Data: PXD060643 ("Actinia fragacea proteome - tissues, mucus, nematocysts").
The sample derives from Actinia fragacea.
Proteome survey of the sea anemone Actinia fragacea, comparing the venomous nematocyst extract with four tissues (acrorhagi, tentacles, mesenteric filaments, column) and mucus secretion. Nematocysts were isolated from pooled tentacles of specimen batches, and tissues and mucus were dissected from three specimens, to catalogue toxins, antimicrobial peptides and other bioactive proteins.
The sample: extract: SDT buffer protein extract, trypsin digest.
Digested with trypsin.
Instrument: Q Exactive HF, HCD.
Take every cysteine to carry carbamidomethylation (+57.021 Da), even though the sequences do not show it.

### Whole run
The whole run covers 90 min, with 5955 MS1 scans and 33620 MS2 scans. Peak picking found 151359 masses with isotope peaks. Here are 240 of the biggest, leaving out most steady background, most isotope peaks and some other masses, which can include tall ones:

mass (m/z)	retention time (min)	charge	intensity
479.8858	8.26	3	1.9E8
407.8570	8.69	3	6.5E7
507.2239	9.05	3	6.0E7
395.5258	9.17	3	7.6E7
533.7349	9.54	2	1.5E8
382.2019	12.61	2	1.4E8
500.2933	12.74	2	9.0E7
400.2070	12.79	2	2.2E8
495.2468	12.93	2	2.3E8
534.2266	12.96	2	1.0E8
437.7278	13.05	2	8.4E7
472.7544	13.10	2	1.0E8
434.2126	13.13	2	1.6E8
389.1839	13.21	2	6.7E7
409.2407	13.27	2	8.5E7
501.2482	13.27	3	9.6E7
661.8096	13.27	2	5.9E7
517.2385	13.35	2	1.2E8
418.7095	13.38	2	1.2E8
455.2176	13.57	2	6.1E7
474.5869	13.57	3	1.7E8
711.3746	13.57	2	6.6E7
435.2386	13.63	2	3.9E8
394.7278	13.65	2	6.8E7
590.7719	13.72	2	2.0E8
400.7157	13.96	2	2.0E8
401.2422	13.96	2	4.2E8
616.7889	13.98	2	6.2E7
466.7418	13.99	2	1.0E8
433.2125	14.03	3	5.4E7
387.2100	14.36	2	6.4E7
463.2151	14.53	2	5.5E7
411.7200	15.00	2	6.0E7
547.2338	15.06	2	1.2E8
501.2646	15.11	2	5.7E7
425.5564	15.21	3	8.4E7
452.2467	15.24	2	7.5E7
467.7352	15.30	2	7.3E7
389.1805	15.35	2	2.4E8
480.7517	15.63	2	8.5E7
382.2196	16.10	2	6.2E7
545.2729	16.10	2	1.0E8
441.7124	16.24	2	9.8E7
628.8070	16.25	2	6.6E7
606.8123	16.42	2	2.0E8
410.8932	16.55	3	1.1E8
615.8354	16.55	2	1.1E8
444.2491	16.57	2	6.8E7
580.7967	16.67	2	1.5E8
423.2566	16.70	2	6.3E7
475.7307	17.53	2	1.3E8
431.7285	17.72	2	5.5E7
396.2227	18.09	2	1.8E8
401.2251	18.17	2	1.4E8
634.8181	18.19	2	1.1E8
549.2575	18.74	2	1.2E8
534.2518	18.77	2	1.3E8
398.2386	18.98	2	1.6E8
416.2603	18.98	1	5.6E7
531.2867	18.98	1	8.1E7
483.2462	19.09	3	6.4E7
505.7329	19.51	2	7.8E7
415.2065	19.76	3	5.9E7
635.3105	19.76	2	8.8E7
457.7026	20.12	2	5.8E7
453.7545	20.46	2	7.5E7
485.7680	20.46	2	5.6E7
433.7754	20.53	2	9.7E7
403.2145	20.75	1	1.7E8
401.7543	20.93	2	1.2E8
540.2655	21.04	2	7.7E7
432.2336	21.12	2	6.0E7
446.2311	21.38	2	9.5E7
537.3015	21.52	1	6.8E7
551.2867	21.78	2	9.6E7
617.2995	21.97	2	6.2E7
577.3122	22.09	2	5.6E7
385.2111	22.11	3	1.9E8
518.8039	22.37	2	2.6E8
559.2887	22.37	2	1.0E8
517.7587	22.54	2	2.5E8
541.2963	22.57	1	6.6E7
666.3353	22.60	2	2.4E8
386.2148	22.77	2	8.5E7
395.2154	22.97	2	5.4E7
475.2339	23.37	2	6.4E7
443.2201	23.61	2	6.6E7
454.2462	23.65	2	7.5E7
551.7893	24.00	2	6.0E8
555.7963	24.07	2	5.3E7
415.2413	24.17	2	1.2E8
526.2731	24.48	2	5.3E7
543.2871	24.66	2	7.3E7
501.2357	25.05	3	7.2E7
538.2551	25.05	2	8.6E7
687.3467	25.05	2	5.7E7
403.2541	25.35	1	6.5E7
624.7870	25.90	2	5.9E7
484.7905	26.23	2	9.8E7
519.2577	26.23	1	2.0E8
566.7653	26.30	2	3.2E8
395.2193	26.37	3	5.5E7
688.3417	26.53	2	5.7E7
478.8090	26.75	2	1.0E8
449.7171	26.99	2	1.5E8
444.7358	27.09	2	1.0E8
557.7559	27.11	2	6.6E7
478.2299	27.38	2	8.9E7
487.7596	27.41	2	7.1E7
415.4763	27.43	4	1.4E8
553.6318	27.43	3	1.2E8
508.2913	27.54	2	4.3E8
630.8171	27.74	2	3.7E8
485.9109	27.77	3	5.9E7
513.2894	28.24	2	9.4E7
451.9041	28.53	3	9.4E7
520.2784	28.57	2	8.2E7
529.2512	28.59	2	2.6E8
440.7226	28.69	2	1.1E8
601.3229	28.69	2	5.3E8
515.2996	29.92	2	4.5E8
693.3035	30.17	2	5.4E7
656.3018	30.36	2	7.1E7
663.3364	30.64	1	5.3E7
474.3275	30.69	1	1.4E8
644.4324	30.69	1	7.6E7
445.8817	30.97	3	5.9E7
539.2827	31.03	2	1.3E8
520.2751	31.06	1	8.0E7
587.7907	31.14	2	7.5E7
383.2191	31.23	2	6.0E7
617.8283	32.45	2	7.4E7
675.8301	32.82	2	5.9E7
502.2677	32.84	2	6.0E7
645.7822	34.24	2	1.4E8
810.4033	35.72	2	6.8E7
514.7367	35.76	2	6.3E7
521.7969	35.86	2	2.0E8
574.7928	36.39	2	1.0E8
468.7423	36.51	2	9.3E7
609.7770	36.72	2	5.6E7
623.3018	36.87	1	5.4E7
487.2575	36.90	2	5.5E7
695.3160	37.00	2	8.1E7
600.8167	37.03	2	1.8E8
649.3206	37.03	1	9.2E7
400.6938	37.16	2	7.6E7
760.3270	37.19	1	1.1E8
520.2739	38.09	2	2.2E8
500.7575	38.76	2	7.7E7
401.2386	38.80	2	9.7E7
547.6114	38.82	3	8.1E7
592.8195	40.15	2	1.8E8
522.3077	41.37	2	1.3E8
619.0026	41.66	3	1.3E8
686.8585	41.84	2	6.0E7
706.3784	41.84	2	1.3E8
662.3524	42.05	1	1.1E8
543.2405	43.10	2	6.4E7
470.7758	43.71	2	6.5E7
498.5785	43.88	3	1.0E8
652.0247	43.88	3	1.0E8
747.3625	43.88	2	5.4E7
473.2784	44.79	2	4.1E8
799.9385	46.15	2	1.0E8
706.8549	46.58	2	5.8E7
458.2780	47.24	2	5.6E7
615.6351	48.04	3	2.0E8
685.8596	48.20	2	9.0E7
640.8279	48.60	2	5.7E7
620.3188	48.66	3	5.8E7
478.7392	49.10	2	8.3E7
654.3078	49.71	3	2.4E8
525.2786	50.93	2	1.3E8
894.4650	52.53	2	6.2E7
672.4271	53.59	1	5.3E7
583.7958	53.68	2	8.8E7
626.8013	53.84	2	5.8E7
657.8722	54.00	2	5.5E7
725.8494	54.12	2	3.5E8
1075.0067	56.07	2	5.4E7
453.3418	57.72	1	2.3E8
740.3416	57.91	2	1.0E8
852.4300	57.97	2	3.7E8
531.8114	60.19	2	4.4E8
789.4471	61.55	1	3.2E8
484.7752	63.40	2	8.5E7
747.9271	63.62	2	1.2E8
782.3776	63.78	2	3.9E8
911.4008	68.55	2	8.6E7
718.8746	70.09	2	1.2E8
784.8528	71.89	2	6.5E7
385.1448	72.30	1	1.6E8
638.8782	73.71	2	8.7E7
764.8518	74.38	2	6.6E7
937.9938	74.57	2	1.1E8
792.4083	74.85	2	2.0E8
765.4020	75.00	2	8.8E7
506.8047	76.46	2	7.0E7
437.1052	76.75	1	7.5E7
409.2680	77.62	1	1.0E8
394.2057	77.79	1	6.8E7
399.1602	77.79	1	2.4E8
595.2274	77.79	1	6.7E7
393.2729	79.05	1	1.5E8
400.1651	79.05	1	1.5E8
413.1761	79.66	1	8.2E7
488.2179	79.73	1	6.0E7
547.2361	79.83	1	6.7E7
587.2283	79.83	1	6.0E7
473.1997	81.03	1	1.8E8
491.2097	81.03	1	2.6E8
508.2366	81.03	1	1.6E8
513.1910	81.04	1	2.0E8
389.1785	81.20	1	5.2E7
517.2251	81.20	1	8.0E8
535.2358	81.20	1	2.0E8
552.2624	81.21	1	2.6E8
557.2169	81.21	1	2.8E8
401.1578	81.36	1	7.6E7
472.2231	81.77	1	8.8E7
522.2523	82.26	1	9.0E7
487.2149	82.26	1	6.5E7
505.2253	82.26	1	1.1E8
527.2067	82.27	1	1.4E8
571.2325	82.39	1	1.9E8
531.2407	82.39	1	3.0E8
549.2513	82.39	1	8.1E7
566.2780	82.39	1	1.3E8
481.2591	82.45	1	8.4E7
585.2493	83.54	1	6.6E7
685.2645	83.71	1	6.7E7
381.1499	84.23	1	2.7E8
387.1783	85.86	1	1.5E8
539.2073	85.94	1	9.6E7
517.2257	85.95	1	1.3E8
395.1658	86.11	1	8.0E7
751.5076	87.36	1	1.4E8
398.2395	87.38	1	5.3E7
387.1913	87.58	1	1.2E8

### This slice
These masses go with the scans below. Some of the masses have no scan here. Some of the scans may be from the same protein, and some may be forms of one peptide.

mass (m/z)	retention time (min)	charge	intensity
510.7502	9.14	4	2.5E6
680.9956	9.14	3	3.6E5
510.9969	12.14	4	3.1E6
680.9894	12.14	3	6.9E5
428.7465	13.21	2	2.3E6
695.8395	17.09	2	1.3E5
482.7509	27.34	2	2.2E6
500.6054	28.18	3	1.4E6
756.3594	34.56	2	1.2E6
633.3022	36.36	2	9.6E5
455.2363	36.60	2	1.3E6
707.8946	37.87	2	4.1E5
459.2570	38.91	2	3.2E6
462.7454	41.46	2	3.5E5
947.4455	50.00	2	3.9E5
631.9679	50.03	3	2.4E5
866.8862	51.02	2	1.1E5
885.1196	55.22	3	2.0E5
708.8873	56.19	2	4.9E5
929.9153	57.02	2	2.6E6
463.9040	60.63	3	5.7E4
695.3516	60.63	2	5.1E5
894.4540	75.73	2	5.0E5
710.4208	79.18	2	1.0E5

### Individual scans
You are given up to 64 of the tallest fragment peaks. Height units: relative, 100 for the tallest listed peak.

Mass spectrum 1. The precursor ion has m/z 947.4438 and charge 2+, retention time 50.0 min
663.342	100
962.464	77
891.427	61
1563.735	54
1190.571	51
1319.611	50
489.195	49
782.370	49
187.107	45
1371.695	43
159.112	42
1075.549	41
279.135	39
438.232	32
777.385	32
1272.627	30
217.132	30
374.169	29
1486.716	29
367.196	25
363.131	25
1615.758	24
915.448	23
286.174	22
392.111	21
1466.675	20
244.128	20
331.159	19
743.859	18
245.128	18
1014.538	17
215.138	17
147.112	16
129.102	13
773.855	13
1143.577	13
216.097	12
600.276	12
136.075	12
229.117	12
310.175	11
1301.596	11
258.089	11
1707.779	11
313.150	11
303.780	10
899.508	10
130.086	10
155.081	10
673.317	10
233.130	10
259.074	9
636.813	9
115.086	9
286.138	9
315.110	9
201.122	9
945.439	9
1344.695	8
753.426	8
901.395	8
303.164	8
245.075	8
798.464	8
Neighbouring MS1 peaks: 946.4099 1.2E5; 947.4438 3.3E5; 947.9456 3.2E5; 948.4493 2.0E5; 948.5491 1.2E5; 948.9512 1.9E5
Hits:
  SVGSPFEDLANNPQAGYK	firm
Protein: Alanine--tRNA ligase (LOC116300691, A0A6P8IFK1, Actinia tenebrosa)
Peak labels:
y1-H2O: 129.102
y1-NH3: 130.086
imm. Y: 136.075
y1: 147.112
a2: 159.112
b2: 187.107
internal DL-CO: 201.122
internal PF-CO: 217.132
internal DL: 229.117
b3: 244.128
internal ED: 245.075
internal PF: 245.128
a4: 303.164
y2: 310.175
b4-H2O: 313.150
b4: 331.159
y3: 367.196
internal PFE: 374.169
y4: 438.232
internal PFED: 489.195
y6: 663.342
internal PFEDLA: 673.317
y14-NH3^2: 773.855
y7: 777.385
y14^2: 782.370
y8: 891.427
y9-NH3: 945.439
y9: 962.464
y10: 1075.549
y11: 1190.571
y12-H2O: 1301.596
y12: 1319.611
y13: 1466.675
y14: 1563.735
y16: 1707.779

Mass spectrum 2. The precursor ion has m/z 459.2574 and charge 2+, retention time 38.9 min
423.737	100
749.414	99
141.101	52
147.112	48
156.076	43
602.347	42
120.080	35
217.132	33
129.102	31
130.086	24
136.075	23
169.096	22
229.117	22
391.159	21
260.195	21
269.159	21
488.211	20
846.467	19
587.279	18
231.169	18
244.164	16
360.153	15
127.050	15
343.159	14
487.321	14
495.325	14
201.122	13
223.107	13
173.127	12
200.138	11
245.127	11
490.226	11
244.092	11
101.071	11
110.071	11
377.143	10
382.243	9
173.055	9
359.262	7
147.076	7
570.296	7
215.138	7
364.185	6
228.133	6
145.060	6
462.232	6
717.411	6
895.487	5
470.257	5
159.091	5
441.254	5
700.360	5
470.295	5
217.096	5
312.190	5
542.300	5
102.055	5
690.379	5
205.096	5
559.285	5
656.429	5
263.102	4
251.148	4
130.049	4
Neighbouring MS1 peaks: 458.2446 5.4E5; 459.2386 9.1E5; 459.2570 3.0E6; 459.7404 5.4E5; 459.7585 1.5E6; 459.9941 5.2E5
Hits:
  APFDQVLK	firm
Protein: NAD(P)H-hydrate epimerase (LOC116286251, A0A6P8H803, Actinia tenebrosa)
Peak labels:
imm. Q: 101.071
imm. F: 120.080
y1-H2O: 129.102
y1-NH3: 130.086
a2: 141.101
y1: 147.112
b2: 169.096
internal QV-CO: 200.138
internal PF-CO: 217.132
internal QV: 228.133
internal DQ: 244.092
y4^2: 244.164
internal PF: 245.127
y2: 260.195
internal FD: 263.102
internal DQV: 343.159
y3: 359.262
internal PFD: 360.153
internal FDQ: 391.159
y7^2: 423.737
y4-NH3: 470.295
y4: 487.321
internal PFDQ: 488.211
internal FDQV: 490.226
internal PFDQV: 587.279
y5: 602.347
internal PFDQVL: 700.360
y6: 749.414
y7: 846.467

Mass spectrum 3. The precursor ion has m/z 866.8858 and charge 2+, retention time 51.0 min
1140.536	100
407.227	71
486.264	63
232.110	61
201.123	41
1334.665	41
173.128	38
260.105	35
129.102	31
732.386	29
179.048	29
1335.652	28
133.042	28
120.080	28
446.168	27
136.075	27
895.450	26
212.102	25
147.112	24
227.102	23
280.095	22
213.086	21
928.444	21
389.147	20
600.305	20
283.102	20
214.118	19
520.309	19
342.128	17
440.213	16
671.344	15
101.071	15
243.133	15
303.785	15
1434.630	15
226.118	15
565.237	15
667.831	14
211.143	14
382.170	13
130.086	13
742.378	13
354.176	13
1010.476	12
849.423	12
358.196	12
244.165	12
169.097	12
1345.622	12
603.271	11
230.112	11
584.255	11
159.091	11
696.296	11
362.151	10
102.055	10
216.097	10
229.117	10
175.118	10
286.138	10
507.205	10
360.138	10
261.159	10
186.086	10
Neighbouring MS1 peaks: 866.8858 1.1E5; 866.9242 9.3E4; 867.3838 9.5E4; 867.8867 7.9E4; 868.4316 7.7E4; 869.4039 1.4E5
Hits:
  CVEGFPDWAANPGNAK	firm
Protein: Endoglycoceramidase-like (LOC116296702, A0A6P8HZA8, Actinia tenebrosa)
Peak labels:
imm. E: 102.055
imm. F: 120.080
y1-H2O: 129.102
y1-NH3: 130.086
a1: 133.042
y1: 147.112
imm. W: 159.091
y2-NH3: 201.123
a2: 232.110
b2: 260.105
internal VEG: 286.138
internal AANP: 354.176
b3: 389.147
b4: 446.168
y5: 486.264
y6: 600.305
y7: 671.344
y8: 742.378
y11: 1140.536

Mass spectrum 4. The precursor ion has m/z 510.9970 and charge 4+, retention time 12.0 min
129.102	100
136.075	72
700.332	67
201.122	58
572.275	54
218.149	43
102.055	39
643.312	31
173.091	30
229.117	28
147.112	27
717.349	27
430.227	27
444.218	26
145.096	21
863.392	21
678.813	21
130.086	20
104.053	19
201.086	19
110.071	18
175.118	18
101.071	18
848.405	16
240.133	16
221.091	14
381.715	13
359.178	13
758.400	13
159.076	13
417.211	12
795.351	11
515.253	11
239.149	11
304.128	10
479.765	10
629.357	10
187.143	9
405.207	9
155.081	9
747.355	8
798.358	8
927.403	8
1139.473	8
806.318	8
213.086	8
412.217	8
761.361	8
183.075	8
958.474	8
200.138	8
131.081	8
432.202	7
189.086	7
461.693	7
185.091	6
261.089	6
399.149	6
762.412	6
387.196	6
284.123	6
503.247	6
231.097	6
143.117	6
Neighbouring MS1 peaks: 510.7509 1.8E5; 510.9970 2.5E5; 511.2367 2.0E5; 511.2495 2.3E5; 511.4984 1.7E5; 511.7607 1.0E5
Hits:
  VEAEQKPN[Deamidated]GEAEEAKPDAK	good
Protein: Synaptic vesicle membrane protein VAT-1 homolog (LOC116295166, A0A6P8I1L8, Actinia tenebrosa)
Peak labels:
imm. Q: 101.071
imm. E: 102.055
y1-H2O: 129.102
y1-NH3: 130.086
y1: 147.112
y2-H2O: 200.138
a2: 201.122
y2: 218.149
b2: 229.117
internal PDA: 284.123
internal PN[Deamidated]GE: 399.149
y4-H2O: 412.217
y4: 430.227
y6: 629.357
y13^2: 678.813
y7: 758.400
y9: 958.474

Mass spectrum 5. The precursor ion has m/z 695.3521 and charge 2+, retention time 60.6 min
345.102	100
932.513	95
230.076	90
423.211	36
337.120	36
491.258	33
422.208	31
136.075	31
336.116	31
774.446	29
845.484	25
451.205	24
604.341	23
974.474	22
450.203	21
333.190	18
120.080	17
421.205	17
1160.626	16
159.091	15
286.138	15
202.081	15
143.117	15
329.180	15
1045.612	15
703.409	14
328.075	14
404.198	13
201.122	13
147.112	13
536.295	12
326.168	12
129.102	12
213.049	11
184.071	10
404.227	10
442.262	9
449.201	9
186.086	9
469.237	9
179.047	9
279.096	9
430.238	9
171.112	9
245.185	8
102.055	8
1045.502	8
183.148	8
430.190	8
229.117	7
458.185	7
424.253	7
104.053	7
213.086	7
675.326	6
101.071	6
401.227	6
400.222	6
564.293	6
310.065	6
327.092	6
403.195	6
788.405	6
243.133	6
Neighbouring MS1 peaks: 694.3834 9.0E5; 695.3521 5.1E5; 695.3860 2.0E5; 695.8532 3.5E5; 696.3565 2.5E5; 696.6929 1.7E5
Hits:
  NDDISAAVISAWK	firm
Protein: Alanine--tRNA ligase (LOC116300691, A0A6P8IFK1, Actinia tenebrosa)
Peak labels:
y1-H2O: 129.102
internal AV-CO: 143.117
y1: 147.112
imm. W: 159.091
internal AV: 171.112
internal IS: 201.122
a2: 202.081
b2-NH3: 213.049
internal DI: 229.117
b2: 230.076
b3-H2O: 327.092
b3-NH3: 328.075
internal SAAV: 329.180
y2: 333.190
b3: 345.102
y3: 404.227
a4: 430.190
b4: 458.185
y4: 491.258
y5: 604.341
y6: 703.409
y7: 774.446
y8: 845.484
y9: 932.513
y11: 1160.626

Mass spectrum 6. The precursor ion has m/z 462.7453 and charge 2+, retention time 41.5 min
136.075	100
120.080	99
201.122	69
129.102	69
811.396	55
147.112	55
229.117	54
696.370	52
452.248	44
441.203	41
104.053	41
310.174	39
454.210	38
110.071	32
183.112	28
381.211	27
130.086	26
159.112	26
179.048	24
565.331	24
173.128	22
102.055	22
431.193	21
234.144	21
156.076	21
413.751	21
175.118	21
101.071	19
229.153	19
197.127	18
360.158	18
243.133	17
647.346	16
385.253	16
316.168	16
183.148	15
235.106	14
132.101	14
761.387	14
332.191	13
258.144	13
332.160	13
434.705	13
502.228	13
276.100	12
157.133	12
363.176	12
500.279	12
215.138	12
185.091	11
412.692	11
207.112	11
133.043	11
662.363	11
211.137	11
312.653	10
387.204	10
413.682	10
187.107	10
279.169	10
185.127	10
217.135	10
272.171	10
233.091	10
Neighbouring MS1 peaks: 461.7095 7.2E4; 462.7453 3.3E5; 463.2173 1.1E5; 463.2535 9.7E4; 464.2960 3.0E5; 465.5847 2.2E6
Hits:
  LDMLAAYK	firm
Protein: beta-N-acetylhexosaminidase (LOC116300354, A0A6P8IC66, Actinia tenebrosa)
Peak labels:
imm. M: 104.053
y1-H2O: 129.102
y1-NH3: 130.086
imm. Y: 136.075
y1: 147.112
a2: 201.122
b2: 229.117
y2: 310.174
internal MLA: 316.168
a3: 332.160
b3: 360.158
y3: 381.211
internal MLAA: 387.204
internal DMLA: 431.193
y4: 452.248
y5: 565.331
y6: 696.370
y7: 811.396

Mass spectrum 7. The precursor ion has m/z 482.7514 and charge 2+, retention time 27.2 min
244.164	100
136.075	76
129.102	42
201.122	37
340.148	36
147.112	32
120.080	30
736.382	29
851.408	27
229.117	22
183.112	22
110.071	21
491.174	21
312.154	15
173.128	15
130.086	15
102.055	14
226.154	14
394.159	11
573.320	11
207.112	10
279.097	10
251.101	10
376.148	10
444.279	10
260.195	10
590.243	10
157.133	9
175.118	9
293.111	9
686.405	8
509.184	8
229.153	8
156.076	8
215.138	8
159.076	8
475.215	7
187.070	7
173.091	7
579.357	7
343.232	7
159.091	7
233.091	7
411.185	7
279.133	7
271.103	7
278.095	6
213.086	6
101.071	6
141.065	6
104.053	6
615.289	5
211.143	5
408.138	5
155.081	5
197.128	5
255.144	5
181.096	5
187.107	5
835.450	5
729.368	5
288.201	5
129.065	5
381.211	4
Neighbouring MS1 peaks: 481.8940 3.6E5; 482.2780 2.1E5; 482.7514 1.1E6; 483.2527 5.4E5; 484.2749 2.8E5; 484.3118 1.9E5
Hits:
  LDYETVPK	firm
Protein: Protocadherin-like protein (LOC116305383, A0A6P8IZC5, Actinia tenebrosa)
Peak labels:
imm. E: 102.055
y1-H2O: 129.102
y1-NH3: 130.086
imm. Y: 136.075
y1: 147.112
internal VP: 197.128
a2: 201.122
y2-H2O: 226.154
b2: 229.117
y2: 244.164
internal DY-CO: 251.101
internal DY: 279.097
internal YE: 293.111
y3: 343.232
internal YET-H2O: 376.148
internal YET: 394.159
internal DYE: 408.138
y4: 444.279
internal DYET: 509.184
y5: 573.320
y6: 736.382
y7: 851.408

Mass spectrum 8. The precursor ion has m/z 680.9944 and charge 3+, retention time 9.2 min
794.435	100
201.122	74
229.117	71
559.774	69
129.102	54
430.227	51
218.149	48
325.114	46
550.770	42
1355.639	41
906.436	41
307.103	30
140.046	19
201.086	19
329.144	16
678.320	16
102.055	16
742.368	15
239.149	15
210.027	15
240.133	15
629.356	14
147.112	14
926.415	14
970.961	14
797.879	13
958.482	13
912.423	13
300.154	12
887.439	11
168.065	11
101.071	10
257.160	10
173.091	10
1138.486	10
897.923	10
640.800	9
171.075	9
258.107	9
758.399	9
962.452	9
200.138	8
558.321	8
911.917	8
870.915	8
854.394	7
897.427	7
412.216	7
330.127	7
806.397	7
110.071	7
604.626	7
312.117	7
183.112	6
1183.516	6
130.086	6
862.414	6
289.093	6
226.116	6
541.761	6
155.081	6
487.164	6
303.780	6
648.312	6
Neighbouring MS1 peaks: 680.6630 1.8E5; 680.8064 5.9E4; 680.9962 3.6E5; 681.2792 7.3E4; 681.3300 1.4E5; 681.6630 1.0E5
Hits:
  VEAEQKPNGEAEEAKPDAK isolated at M+1	good
Protein: Synaptic vesicle membrane protein VAT-1 homolog (LOC116295166, A0A6P8I1L8, Actinia tenebrosa)
Peak labels:
imm. Q: 101.071
imm. E: 102.055
y1-H2O: 129.102
y1-NH3: 130.086
y1: 147.112
internal EA-CO: 173.091
y2-H2O: 200.138
internal EA: 201.086
a2: 201.122
y2: 218.149
b2: 229.117
internal QK: 257.160
internal EQ: 258.107
b3: 300.154
internal EAE-H2O: 312.117
internal AEQ: 329.144
internal EAE: 330.127
y4-H2O: 412.216
y4: 430.227
b10^2: 541.761
y5: 558.321
y17^3: 604.626
y6: 629.356
y13^2: 678.320
y14^2: 742.368
y7: 758.399
y15-NH3^2: 797.879
y15^2: 806.397
y16^2: 870.915
y8: 887.439
y17-H2O^2: 897.427
y17-NH3^2: 897.923
y17^2: 906.436
b17^2: 911.917
b17^2 isotope: 912.423
y9: 958.482
y18-NH3^2: 962.452
y18^2: 970.961
y13: 1355.639

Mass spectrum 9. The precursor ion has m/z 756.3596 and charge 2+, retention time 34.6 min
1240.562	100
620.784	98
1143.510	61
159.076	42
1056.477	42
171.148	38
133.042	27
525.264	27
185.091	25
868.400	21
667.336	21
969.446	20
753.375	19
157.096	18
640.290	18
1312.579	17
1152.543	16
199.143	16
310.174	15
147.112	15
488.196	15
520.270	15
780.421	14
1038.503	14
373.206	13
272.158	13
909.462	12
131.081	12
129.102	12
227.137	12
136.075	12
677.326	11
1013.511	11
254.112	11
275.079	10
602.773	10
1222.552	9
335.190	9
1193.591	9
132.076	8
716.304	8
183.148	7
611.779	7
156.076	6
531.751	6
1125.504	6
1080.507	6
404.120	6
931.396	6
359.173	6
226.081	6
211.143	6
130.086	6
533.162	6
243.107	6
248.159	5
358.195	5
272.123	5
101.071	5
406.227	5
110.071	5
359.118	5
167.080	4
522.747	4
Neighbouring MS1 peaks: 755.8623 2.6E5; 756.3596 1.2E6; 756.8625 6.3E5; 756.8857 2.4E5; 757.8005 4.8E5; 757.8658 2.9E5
Hits:
  SALPSSTDIDSQYK	firm
Protein: NAD(P)H-hydrate epimerase (LOC116286251, A0A6P8H803, Actinia tenebrosa)
Peak labels:
imm. Q: 101.071
y1-H2O: 129.102
y1-NH3: 130.086
a2: 131.081
imm. Y: 136.075
y1: 147.112
internal PS-CO: 157.096
b2: 159.076
internal PS-H2O: 167.080
internal LP-CO: 183.148
internal PS: 185.091
internal LP: 211.143
internal PSS-H2O: 254.112
internal PSS: 272.123
b3: 272.158
y2: 310.174
internal PSSTD: 488.196
y4: 525.264
y11-H2O^2: 611.779
y11^2: 620.784
y5: 640.290
y12^2: 677.326
y6: 753.375
y7: 868.400
y8: 969.446
y9: 1056.477
y10-H2O: 1125.504
y10: 1143.510
y11-H2O: 1222.552
y11: 1240.562

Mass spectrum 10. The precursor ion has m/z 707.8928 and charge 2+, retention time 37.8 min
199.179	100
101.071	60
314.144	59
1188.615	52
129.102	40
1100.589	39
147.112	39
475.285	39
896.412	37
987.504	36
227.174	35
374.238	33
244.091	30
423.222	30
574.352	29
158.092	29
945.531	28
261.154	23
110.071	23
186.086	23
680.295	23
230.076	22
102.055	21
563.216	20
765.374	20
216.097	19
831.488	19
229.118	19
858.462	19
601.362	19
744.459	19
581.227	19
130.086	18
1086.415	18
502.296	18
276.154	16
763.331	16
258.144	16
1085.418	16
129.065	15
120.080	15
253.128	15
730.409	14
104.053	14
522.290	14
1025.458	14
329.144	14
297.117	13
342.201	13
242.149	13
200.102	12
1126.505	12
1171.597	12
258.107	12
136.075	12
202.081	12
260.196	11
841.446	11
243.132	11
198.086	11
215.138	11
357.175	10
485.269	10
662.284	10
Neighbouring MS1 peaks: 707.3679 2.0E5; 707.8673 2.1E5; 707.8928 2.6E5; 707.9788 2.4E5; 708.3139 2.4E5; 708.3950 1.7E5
Hits:
  IIDQNSGIVTLNK	firm
Protein: Protocadherin-like protein (LOC116305383, A0A6P8IZC5, Actinia tenebrosa)
Peak labels:
imm. Q: 101.071
y1-H2O: 129.102
y1-NH3: 130.086
y1: 147.112
a2: 199.179
b2: 227.174
internal SGI: 258.144
y2: 261.154
b3: 342.201
internal IDQ: 357.175
y3: 374.238
y4: 475.285
y5: 574.352
y7: 744.459
y8: 831.488
y9: 945.531
y11-NH3: 1171.597
y11: 1188.615

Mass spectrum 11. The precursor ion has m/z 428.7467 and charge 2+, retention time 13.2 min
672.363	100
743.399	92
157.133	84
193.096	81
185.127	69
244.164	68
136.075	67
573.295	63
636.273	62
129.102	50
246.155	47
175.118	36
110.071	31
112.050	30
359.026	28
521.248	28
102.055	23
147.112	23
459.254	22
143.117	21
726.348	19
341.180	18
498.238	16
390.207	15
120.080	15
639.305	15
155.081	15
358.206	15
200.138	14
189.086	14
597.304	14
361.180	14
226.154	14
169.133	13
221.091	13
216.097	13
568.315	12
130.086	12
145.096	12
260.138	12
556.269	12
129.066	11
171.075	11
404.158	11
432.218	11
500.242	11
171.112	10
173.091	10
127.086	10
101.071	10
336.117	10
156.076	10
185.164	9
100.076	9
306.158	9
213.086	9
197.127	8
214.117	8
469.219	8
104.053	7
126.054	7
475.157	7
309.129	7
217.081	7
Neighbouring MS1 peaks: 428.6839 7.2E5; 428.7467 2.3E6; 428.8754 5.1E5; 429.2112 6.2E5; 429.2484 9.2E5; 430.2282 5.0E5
Hits:
  IAVNTNPK	firm
Protein: Protocadherin-like protein (LOC116305383, A0A6P8IZC5, Actinia tenebrosa)
Peak labels:
y1-H2O: 129.102
y1-NH3: 130.086
y1: 147.112
a2: 157.133
b2: 185.127
y2-H2O: 226.154
y2: 244.164
y3-NH3: 341.180
y3: 358.206
y4: 459.254
y5-NH3: 556.269
y5: 573.295
y6: 672.363
y7: 743.399

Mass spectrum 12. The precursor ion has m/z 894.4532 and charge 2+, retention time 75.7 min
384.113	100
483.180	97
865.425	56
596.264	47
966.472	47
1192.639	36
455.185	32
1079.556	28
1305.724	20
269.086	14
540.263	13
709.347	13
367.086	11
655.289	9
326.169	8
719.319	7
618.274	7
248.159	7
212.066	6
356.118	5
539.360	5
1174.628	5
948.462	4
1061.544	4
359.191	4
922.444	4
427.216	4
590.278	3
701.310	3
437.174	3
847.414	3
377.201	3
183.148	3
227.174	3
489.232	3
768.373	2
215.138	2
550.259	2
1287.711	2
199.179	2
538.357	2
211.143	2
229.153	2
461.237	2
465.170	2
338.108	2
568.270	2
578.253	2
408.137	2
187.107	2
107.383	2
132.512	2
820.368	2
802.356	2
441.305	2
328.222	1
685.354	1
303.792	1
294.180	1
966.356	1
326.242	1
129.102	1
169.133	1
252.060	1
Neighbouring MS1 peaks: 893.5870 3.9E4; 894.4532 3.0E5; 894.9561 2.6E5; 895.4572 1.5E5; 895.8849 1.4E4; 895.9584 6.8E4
Hits:
  N[Ammonia-loss]NGDVILLTPLDYETK	speculative
  NN[Ammonia-loss]GDVILLTPLDYETK	speculative
Positional isomers that this scan does not fully resolve.
Protein: Protocadherin-like protein (LOC116305383, A0A6P8IZC5, Actinia tenebrosa), if the peptide is right
Peak labels for the leading candidate:
y1-H2O: 129.102
internal PL-CO: 183.148
internal IL-CO: 199.179
internal PL: 211.143
b2: 212.066
internal LT: 215.138
internal IL: 227.174
y2: 248.159
b3-NH3: 252.060
b3: 269.086
internal PLD: 326.169
internal VIL: 326.242
internal LLT: 328.222
a4: 356.118
y3-H2O: 359.191
b4-NH3: 367.086
y3: 377.201
b4: 384.113
internal DYE: 408.137
internal TPLD: 427.216
internal ILLT: 441.305
a5: 455.185
b5-H2O: 465.170
b5: 483.180
internal PLDY: 489.232
y4: 540.263
a6: 568.270
b6-H2O: 578.253
b6: 596.264
internal PLDYE: 618.274
y5: 655.289
b7: 709.347
internal PLDYET: 719.319
y6: 768.373
y7-H2O: 847.414
y7: 865.425
y8-H2O: 948.462
y8: 966.472
y9-H2O: 1061.544
y9: 1079.556
y10-H2O: 1174.628
y10: 1192.639
y11-H2O: 1287.711
y11: 1305.724

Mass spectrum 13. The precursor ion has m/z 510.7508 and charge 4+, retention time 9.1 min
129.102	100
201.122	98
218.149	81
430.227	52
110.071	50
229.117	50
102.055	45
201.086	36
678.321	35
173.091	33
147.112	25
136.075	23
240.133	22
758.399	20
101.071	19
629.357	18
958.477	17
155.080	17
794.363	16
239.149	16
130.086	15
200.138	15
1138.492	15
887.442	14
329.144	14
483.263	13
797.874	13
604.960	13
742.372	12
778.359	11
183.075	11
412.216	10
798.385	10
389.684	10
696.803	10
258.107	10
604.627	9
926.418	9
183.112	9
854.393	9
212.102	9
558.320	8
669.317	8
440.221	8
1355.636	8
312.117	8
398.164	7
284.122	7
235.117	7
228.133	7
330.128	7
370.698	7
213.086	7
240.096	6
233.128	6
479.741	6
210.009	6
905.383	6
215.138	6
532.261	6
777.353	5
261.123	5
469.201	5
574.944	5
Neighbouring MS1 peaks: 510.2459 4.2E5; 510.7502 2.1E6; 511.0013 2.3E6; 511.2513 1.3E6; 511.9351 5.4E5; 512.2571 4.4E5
Compared with scan 4, this peptide measures about 0.98 Da lighter. The peaks in common include scan 4's b2, y1, y2, y4, y6, y7 and y9. Shifted by that mass, divided by the ion's charge: that scan's y13^2 to 678.321.
Hits:
  VEAEQKPNGEAEEAKPDAK	firm
Protein: Synaptic vesicle membrane protein VAT-1 homolog (LOC116295166, A0A6P8I1L8, Actinia tenebrosa)
Peak labels:
imm. Q: 101.071
imm. E: 102.055
y1-H2O: 129.102
y1-NH3: 130.086
y1: 147.112
internal EA-CO: 173.091
internal EA-H2O: 183.075
y2-H2O: 200.138
internal EA: 201.086
a2: 201.122
internal PN: 212.102
internal PD: 213.086
y2: 218.149
b2: 229.117
internal EQ-H2O: 240.096
internal EQ: 258.107
internal PDA: 284.122
internal EAE-H2O: 312.117
internal AEQ: 329.144
internal EAE: 330.128
y7-H2O^2: 370.698
internal PNGE: 398.164
y4-H2O: 412.216
y4: 430.227
internal PNGEA: 469.201
y9^2: 479.741
y5: 558.320
y17^3: 604.627
y17^3 isotope: 604.960
y6: 629.357
y13-H2O^2: 669.317
y13^2: 678.321
y14^2: 742.372
y7: 758.399
y8: 887.442
y9: 958.477
y13: 1355.636

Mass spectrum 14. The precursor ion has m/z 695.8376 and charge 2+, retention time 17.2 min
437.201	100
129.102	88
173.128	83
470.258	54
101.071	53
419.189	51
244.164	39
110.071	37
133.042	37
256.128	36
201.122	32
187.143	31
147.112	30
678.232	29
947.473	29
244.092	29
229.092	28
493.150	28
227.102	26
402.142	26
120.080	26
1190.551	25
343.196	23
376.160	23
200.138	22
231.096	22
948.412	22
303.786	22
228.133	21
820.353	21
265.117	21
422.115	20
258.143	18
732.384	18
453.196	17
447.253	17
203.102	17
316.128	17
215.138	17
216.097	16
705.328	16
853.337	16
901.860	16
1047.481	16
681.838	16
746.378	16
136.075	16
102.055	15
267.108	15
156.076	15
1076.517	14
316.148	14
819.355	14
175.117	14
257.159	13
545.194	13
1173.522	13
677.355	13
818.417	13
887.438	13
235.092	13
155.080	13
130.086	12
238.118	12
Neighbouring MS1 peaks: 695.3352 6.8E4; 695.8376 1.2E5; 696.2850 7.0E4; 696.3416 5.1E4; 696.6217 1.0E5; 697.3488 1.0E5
Hits:
  TVNENTGDITAQK	good
Protein: Protocadherin-like protein (LOC116305383, A0A6P8IZC5, Actinia tenebrosa)
Peak labels:
imm. Q: 101.071
imm. E: 102.055
y1-H2O: 129.102
y1-NH3: 130.086
y1: 147.112
a2: 173.128
b2: 201.122
y2-H2O: 257.159
y2-NH3: 258.143
y4: 447.253
y7: 732.384
y9: 947.473
y10: 1076.517
y11-NH3: 1173.522
y11: 1190.551

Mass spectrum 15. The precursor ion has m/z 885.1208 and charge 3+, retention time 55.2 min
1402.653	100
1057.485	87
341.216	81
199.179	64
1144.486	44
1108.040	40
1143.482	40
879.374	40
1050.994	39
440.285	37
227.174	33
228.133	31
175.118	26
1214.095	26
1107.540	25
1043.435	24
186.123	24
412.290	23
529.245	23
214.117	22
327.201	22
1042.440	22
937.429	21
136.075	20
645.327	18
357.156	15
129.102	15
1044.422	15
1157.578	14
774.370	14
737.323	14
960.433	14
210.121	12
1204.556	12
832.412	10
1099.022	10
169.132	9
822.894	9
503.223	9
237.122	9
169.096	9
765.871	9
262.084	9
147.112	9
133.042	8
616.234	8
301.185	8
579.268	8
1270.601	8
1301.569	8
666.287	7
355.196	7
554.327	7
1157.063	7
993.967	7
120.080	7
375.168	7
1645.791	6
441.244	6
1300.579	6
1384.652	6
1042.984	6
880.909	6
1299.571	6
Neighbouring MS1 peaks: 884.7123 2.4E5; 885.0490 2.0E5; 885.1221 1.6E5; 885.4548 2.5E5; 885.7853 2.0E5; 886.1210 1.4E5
Hits:
  IINVININDNKPTFPGEEGGQIDR	firm
Protein: Protocadherin-like protein (LOC116305383, A0A6P8IZC5, Actinia tenebrosa)
Peak labels:
imm. F: 120.080
y1: 175.118
internal NV-CO: 186.123
a2: 199.179
internal NV: 214.117
b2: 227.174
internal IN: 228.133
internal INV: 327.201
b3: 341.216
a4: 412.290
b4: 440.285
internal NVIN: 441.244
y10^2: 529.245
y6: 645.327
y14^2: 765.871
y7: 774.370
y15^2: 822.894
y17^2: 937.429
y9: 960.433
y18^2: 993.967
y19^2: 1050.994
y10: 1057.485
y20-NH3^2: 1099.022
y20^2: 1107.540
y20^2 isotope: 1108.040
y21^2: 1157.063
y11: 1204.556
y22^2: 1214.095
y13-H2O: 1384.652
y13: 1402.653

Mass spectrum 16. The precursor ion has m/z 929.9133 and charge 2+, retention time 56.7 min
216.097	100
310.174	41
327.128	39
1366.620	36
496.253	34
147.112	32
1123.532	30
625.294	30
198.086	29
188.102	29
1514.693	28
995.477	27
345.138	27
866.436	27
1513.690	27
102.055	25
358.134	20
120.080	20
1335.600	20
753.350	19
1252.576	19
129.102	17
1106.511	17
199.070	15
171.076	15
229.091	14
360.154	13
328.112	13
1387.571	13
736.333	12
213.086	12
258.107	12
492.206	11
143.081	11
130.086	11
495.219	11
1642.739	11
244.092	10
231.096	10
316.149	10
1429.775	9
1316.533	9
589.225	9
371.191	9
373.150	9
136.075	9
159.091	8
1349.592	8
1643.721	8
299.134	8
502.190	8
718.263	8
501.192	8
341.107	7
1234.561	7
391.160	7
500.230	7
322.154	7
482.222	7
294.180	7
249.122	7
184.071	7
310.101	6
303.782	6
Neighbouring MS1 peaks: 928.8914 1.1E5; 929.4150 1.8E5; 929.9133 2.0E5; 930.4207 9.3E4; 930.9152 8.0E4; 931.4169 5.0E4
Hits:
  FPDYPDEDEGGSAAIFK isolated at M+1	good
Protein: Dynein regulatory complex protein 11-like (LOC116305454, A0A6P8IVA5, Actinia tenebrosa)
Peak labels:
imm. E: 102.055
imm. F: 120.080
y1-H2O: 129.102
y1-NH3: 130.086
imm. Y: 136.075
y1: 147.112
y2: 294.180
b3: 360.154
y13: 1335.600

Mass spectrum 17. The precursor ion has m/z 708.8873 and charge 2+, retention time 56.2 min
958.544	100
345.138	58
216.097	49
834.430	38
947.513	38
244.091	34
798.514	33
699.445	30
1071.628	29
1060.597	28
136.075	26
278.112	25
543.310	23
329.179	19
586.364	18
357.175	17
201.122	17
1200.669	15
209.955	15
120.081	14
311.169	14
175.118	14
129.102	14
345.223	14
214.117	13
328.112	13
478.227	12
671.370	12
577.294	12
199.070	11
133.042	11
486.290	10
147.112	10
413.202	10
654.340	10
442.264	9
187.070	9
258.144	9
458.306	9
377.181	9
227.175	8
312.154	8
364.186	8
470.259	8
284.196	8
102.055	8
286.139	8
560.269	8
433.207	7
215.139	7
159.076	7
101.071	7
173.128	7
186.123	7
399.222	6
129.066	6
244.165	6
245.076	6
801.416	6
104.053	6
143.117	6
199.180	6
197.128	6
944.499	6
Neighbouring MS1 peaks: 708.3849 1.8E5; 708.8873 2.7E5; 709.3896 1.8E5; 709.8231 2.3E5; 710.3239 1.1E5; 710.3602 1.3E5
Hits:
  ADGLLLYQGPLEK	firm
Protein: Protocadherin-like protein (LOC116305383, A0A6P8IZC5, Actinia tenebrosa)
Peak labels:
imm. Q: 101.071
imm. E: 102.055
y1-H2O: 129.102
imm. Y: 136.075
y1: 147.112
a2: 159.076
b2: 187.070
a3: 216.097
b3: 244.091
y2-H2O: 258.144
internal GLL: 284.196
internal DGL: 286.139
a4: 329.179
b4: 357.175
internal DGLL: 399.222
a5: 442.264
b5: 470.259
y4: 486.290
y5: 543.310
y6-NH3: 654.340
y6: 671.370
y7: 834.430
y8: 947.513
y9: 1060.597

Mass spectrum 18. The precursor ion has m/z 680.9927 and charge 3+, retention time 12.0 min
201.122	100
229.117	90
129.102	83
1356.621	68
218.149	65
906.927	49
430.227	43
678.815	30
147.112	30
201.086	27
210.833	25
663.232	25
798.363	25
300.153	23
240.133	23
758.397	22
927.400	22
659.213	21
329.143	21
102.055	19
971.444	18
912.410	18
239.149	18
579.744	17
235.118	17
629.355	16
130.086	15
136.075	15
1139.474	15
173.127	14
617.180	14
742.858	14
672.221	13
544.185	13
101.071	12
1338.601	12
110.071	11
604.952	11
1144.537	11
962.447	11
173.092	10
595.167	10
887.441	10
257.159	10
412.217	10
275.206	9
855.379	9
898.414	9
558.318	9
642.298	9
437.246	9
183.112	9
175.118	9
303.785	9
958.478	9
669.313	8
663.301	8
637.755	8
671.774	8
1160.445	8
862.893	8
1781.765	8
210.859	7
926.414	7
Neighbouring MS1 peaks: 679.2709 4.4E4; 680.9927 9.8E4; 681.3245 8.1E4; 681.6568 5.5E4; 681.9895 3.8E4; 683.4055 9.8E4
The same neutral mass as scan 4, at another charge and at about the same time. Recurring here: scan 4's b2, y1, y2, y4, y6, y7, y9 and y13^2.
Hits:
  VEAEQKPN[Deamidated]GEAEEAKPDAK	good
Protein: Synaptic vesicle membrane protein VAT-1 homolog (LOC116295166, A0A6P8I1L8, Actinia tenebrosa)
Peak labels:
imm. Q: 101.071
imm. E: 102.055
y1-H2O: 129.102
y1-NH3: 130.086
y1: 147.112
internal EA-CO: 173.092
internal EA: 201.086
a2: 201.122
y2: 218.149
b2: 229.117
internal QK: 257.159
b3: 300.153
internal AEQ: 329.143
y4-H2O: 412.217
y4: 430.227
y5: 558.318
y17^3: 604.952
y6: 629.355
y13^2: 678.815
y14^2: 742.858
y7: 758.397
y16-NH3^2: 862.893
y8: 887.441
y17-NH3^2: 898.414
y17^2: 906.927
b17^2: 912.410
y9: 958.478
y18-H2O^2: 962.447
y18^2: 971.444
y11: 1144.537
y13-H2O: 1338.601
y13: 1356.621

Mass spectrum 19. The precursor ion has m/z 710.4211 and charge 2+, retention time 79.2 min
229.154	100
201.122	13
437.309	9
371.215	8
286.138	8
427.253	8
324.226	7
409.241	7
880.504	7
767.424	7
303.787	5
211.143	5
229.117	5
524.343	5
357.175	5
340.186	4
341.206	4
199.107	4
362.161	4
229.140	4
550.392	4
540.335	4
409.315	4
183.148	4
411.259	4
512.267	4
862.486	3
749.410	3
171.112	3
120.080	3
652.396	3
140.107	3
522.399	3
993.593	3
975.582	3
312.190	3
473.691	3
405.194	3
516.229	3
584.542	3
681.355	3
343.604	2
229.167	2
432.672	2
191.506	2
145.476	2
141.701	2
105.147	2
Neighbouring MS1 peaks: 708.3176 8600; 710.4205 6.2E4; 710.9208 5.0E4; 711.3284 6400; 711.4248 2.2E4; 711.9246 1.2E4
Hits:
  DLGASPLLLIPTPL	firm
Protein: beta-N-acetylhexosaminidase (LOC116300354, A0A6P8IC66, Actinia tenebrosa)
Peak labels:
internal LG: 171.112
internal PT: 199.107
a2: 201.122
y2-H2O: 211.143
b2: 229.117
y2: 229.154
b3: 286.138
y3-H2O: 312.190
internal PLL: 324.226
b4: 357.175
y4-H2O: 409.241
internal SPLL: 411.259
y4: 427.253
internal PLLL: 437.309
y5: 540.335
internal PLLLI: 550.392
b8-H2O: 749.410
b8: 767.424
b9: 880.504
b10-H2O: 975.582
b10: 993.593

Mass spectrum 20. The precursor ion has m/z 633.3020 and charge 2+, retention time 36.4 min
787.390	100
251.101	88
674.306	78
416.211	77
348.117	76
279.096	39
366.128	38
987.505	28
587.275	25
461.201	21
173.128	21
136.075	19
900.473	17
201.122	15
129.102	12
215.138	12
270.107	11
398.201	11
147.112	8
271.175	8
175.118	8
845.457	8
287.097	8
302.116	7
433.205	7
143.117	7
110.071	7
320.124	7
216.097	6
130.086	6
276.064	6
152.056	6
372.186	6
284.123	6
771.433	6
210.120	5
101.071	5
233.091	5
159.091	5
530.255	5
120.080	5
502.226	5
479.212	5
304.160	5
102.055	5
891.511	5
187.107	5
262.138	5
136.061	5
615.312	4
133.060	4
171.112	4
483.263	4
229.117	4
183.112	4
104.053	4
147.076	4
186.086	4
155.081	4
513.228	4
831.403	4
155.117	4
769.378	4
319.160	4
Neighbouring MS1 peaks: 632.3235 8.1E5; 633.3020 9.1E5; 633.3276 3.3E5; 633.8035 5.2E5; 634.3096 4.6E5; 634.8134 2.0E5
Hits:
  DYSIISGNPGDK	firm
Protein: Protocadherin-like protein (LOC116305383, A0A6P8IZC5, Actinia tenebrosa)
Peak labels:
y1-H2O: 129.102
y1-NH3: 130.086
imm. Y: 136.075
y1: 147.112
internal PG: 155.081
internal SI-CO: 173.128
internal SI-H2O: 183.112
internal SI: 201.122
a2: 251.101
y2: 262.138
internal PGD: 270.107
b2: 279.096
y3: 319.160
b3-H2O: 348.117
b3: 366.128
internal ISGN: 372.186
y4-H2O: 398.201
y4: 416.211
b4-H2O: 461.201
b4: 479.212
y5-NH3: 513.228
y5: 530.255
y6: 587.275
y7: 674.306
y8-H2O: 769.378
y8: 787.390
y9: 900.473
y10: 987.505

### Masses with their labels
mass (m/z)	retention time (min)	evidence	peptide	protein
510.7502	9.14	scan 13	VEAEQKPNGEAEEAKPDAK	Synaptic vesicle membrane protein VAT-1 homolog (A0A6P8I1L8)
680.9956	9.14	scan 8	VEAEQKPNGEAEEAKPDAK isolated at M+1	Synaptic vesicle membrane protein VAT-1 homolog (A0A6P8I1L8)
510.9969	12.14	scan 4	VEAEQKPN[Deamidated]GEAEEAKPDAK	Synaptic vesicle membrane protein VAT-1 homolog (A0A6P8I1L8)
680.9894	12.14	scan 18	VEAEQKPN[Deamidated]GEAEEAKPDAK	Synaptic vesicle membrane protein VAT-1 homolog (A0A6P8I1L8)
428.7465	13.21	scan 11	IAVNTNPK	Protocadherin-like protein (A0A6P8IZC5)
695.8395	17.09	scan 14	TVNENTGDITAQK	Protocadherin-like protein (A0A6P8IZC5)
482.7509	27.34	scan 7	LDYETVPK	Protocadherin-like protein (A0A6P8IZC5)
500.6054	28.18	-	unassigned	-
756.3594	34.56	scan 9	SALPSSTDIDSQYK	NAD(P)H-hydrate epimerase (A0A6P8H803)
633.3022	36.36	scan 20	DYSIISGNPGDK	Protocadherin-like protein (A0A6P8IZC5)
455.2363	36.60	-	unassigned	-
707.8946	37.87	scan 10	IIDQNSGIVTLNK	Protocadherin-like protein (A0A6P8IZC5)
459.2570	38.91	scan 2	APFDQVLK	NAD(P)H-hydrate epimerase (A0A6P8H803)
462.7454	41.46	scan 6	LDMLAAYK	beta-N-acetylhexosaminidase (A0A6P8IC66)
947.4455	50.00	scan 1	SVGSPFEDLANNPQAGYK	Alanine--tRNA ligase (A0A6P8IFK1)
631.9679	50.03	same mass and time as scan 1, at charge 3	SVGSPFEDLANNPQAGYK	Alanine--tRNA ligase (A0A6P8IFK1)
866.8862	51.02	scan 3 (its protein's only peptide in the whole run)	CVEGFPDWAANPGNAK	Endoglycoceramidase-like (A0A6P8HZA8) (rests on one peptide)
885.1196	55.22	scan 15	IINVININDNKPTFPGEEGGQIDR	Protocadherin-like protein (A0A6P8IZC5)
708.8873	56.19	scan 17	ADGLLLYQGPLEK	Protocadherin-like protein (A0A6P8IZC5)
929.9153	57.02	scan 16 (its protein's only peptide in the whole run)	FPDYPDEDEGGSAAIFK isolated at M+1	Dynein regulatory complex protein 11-like (A0A6P8IVA5) (rests on one peptide)
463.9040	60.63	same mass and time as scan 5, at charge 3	NDDISAAVISAWK	Alanine--tRNA ligase (A0A6P8IFK1)
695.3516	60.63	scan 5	NDDISAAVISAWK	Alanine--tRNA ligase (A0A6P8IFK1)
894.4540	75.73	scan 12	N[Ammonia-loss]NGDVILLTPLDYETK (only a guess)	Protocadherin-like protein (A0A6P8IZC5), if the peptide is right
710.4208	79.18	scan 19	DLGASPLLLIPTPL	beta-N-acetylhexosaminidase (A0A6P8IC66)

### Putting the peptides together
- Scans 1 and 5: 2 peptides of Alanine--tRNA ligase (LOC116300691, A0A6P8IFK1, Actinia tenebrosa). These scans cover residues 727-744 and 830-842 of its 996 residues.
- Scans 2 and 9: 2 peptides of NAD(P)H-hydrate epimerase (LOC116286251, A0A6P8H803, Actinia tenebrosa). These scans cover residues 151-164 and 181-188 of its 272 residues.
- Scans 6 and 19: 2 peptides of beta-N-acetylhexosaminidase (LOC116300354, A0A6P8IC66, Actinia tenebrosa). These scans cover residues 203-216 and 363-370 of its 892 residues.
- Scans 7, 10, 11, 14, 15, 17 and 20: 7 peptides of Protocadherin-like protein (LOC116305383, A0A6P8IZC5, Actinia tenebrosa). These scans cover residues 411-423, 1589-1612, 1947-1958, 2482-2489, 2716-2723, 3344-3356 and 3635-3647 of its 4373 residues. Scan 12 may belong here too.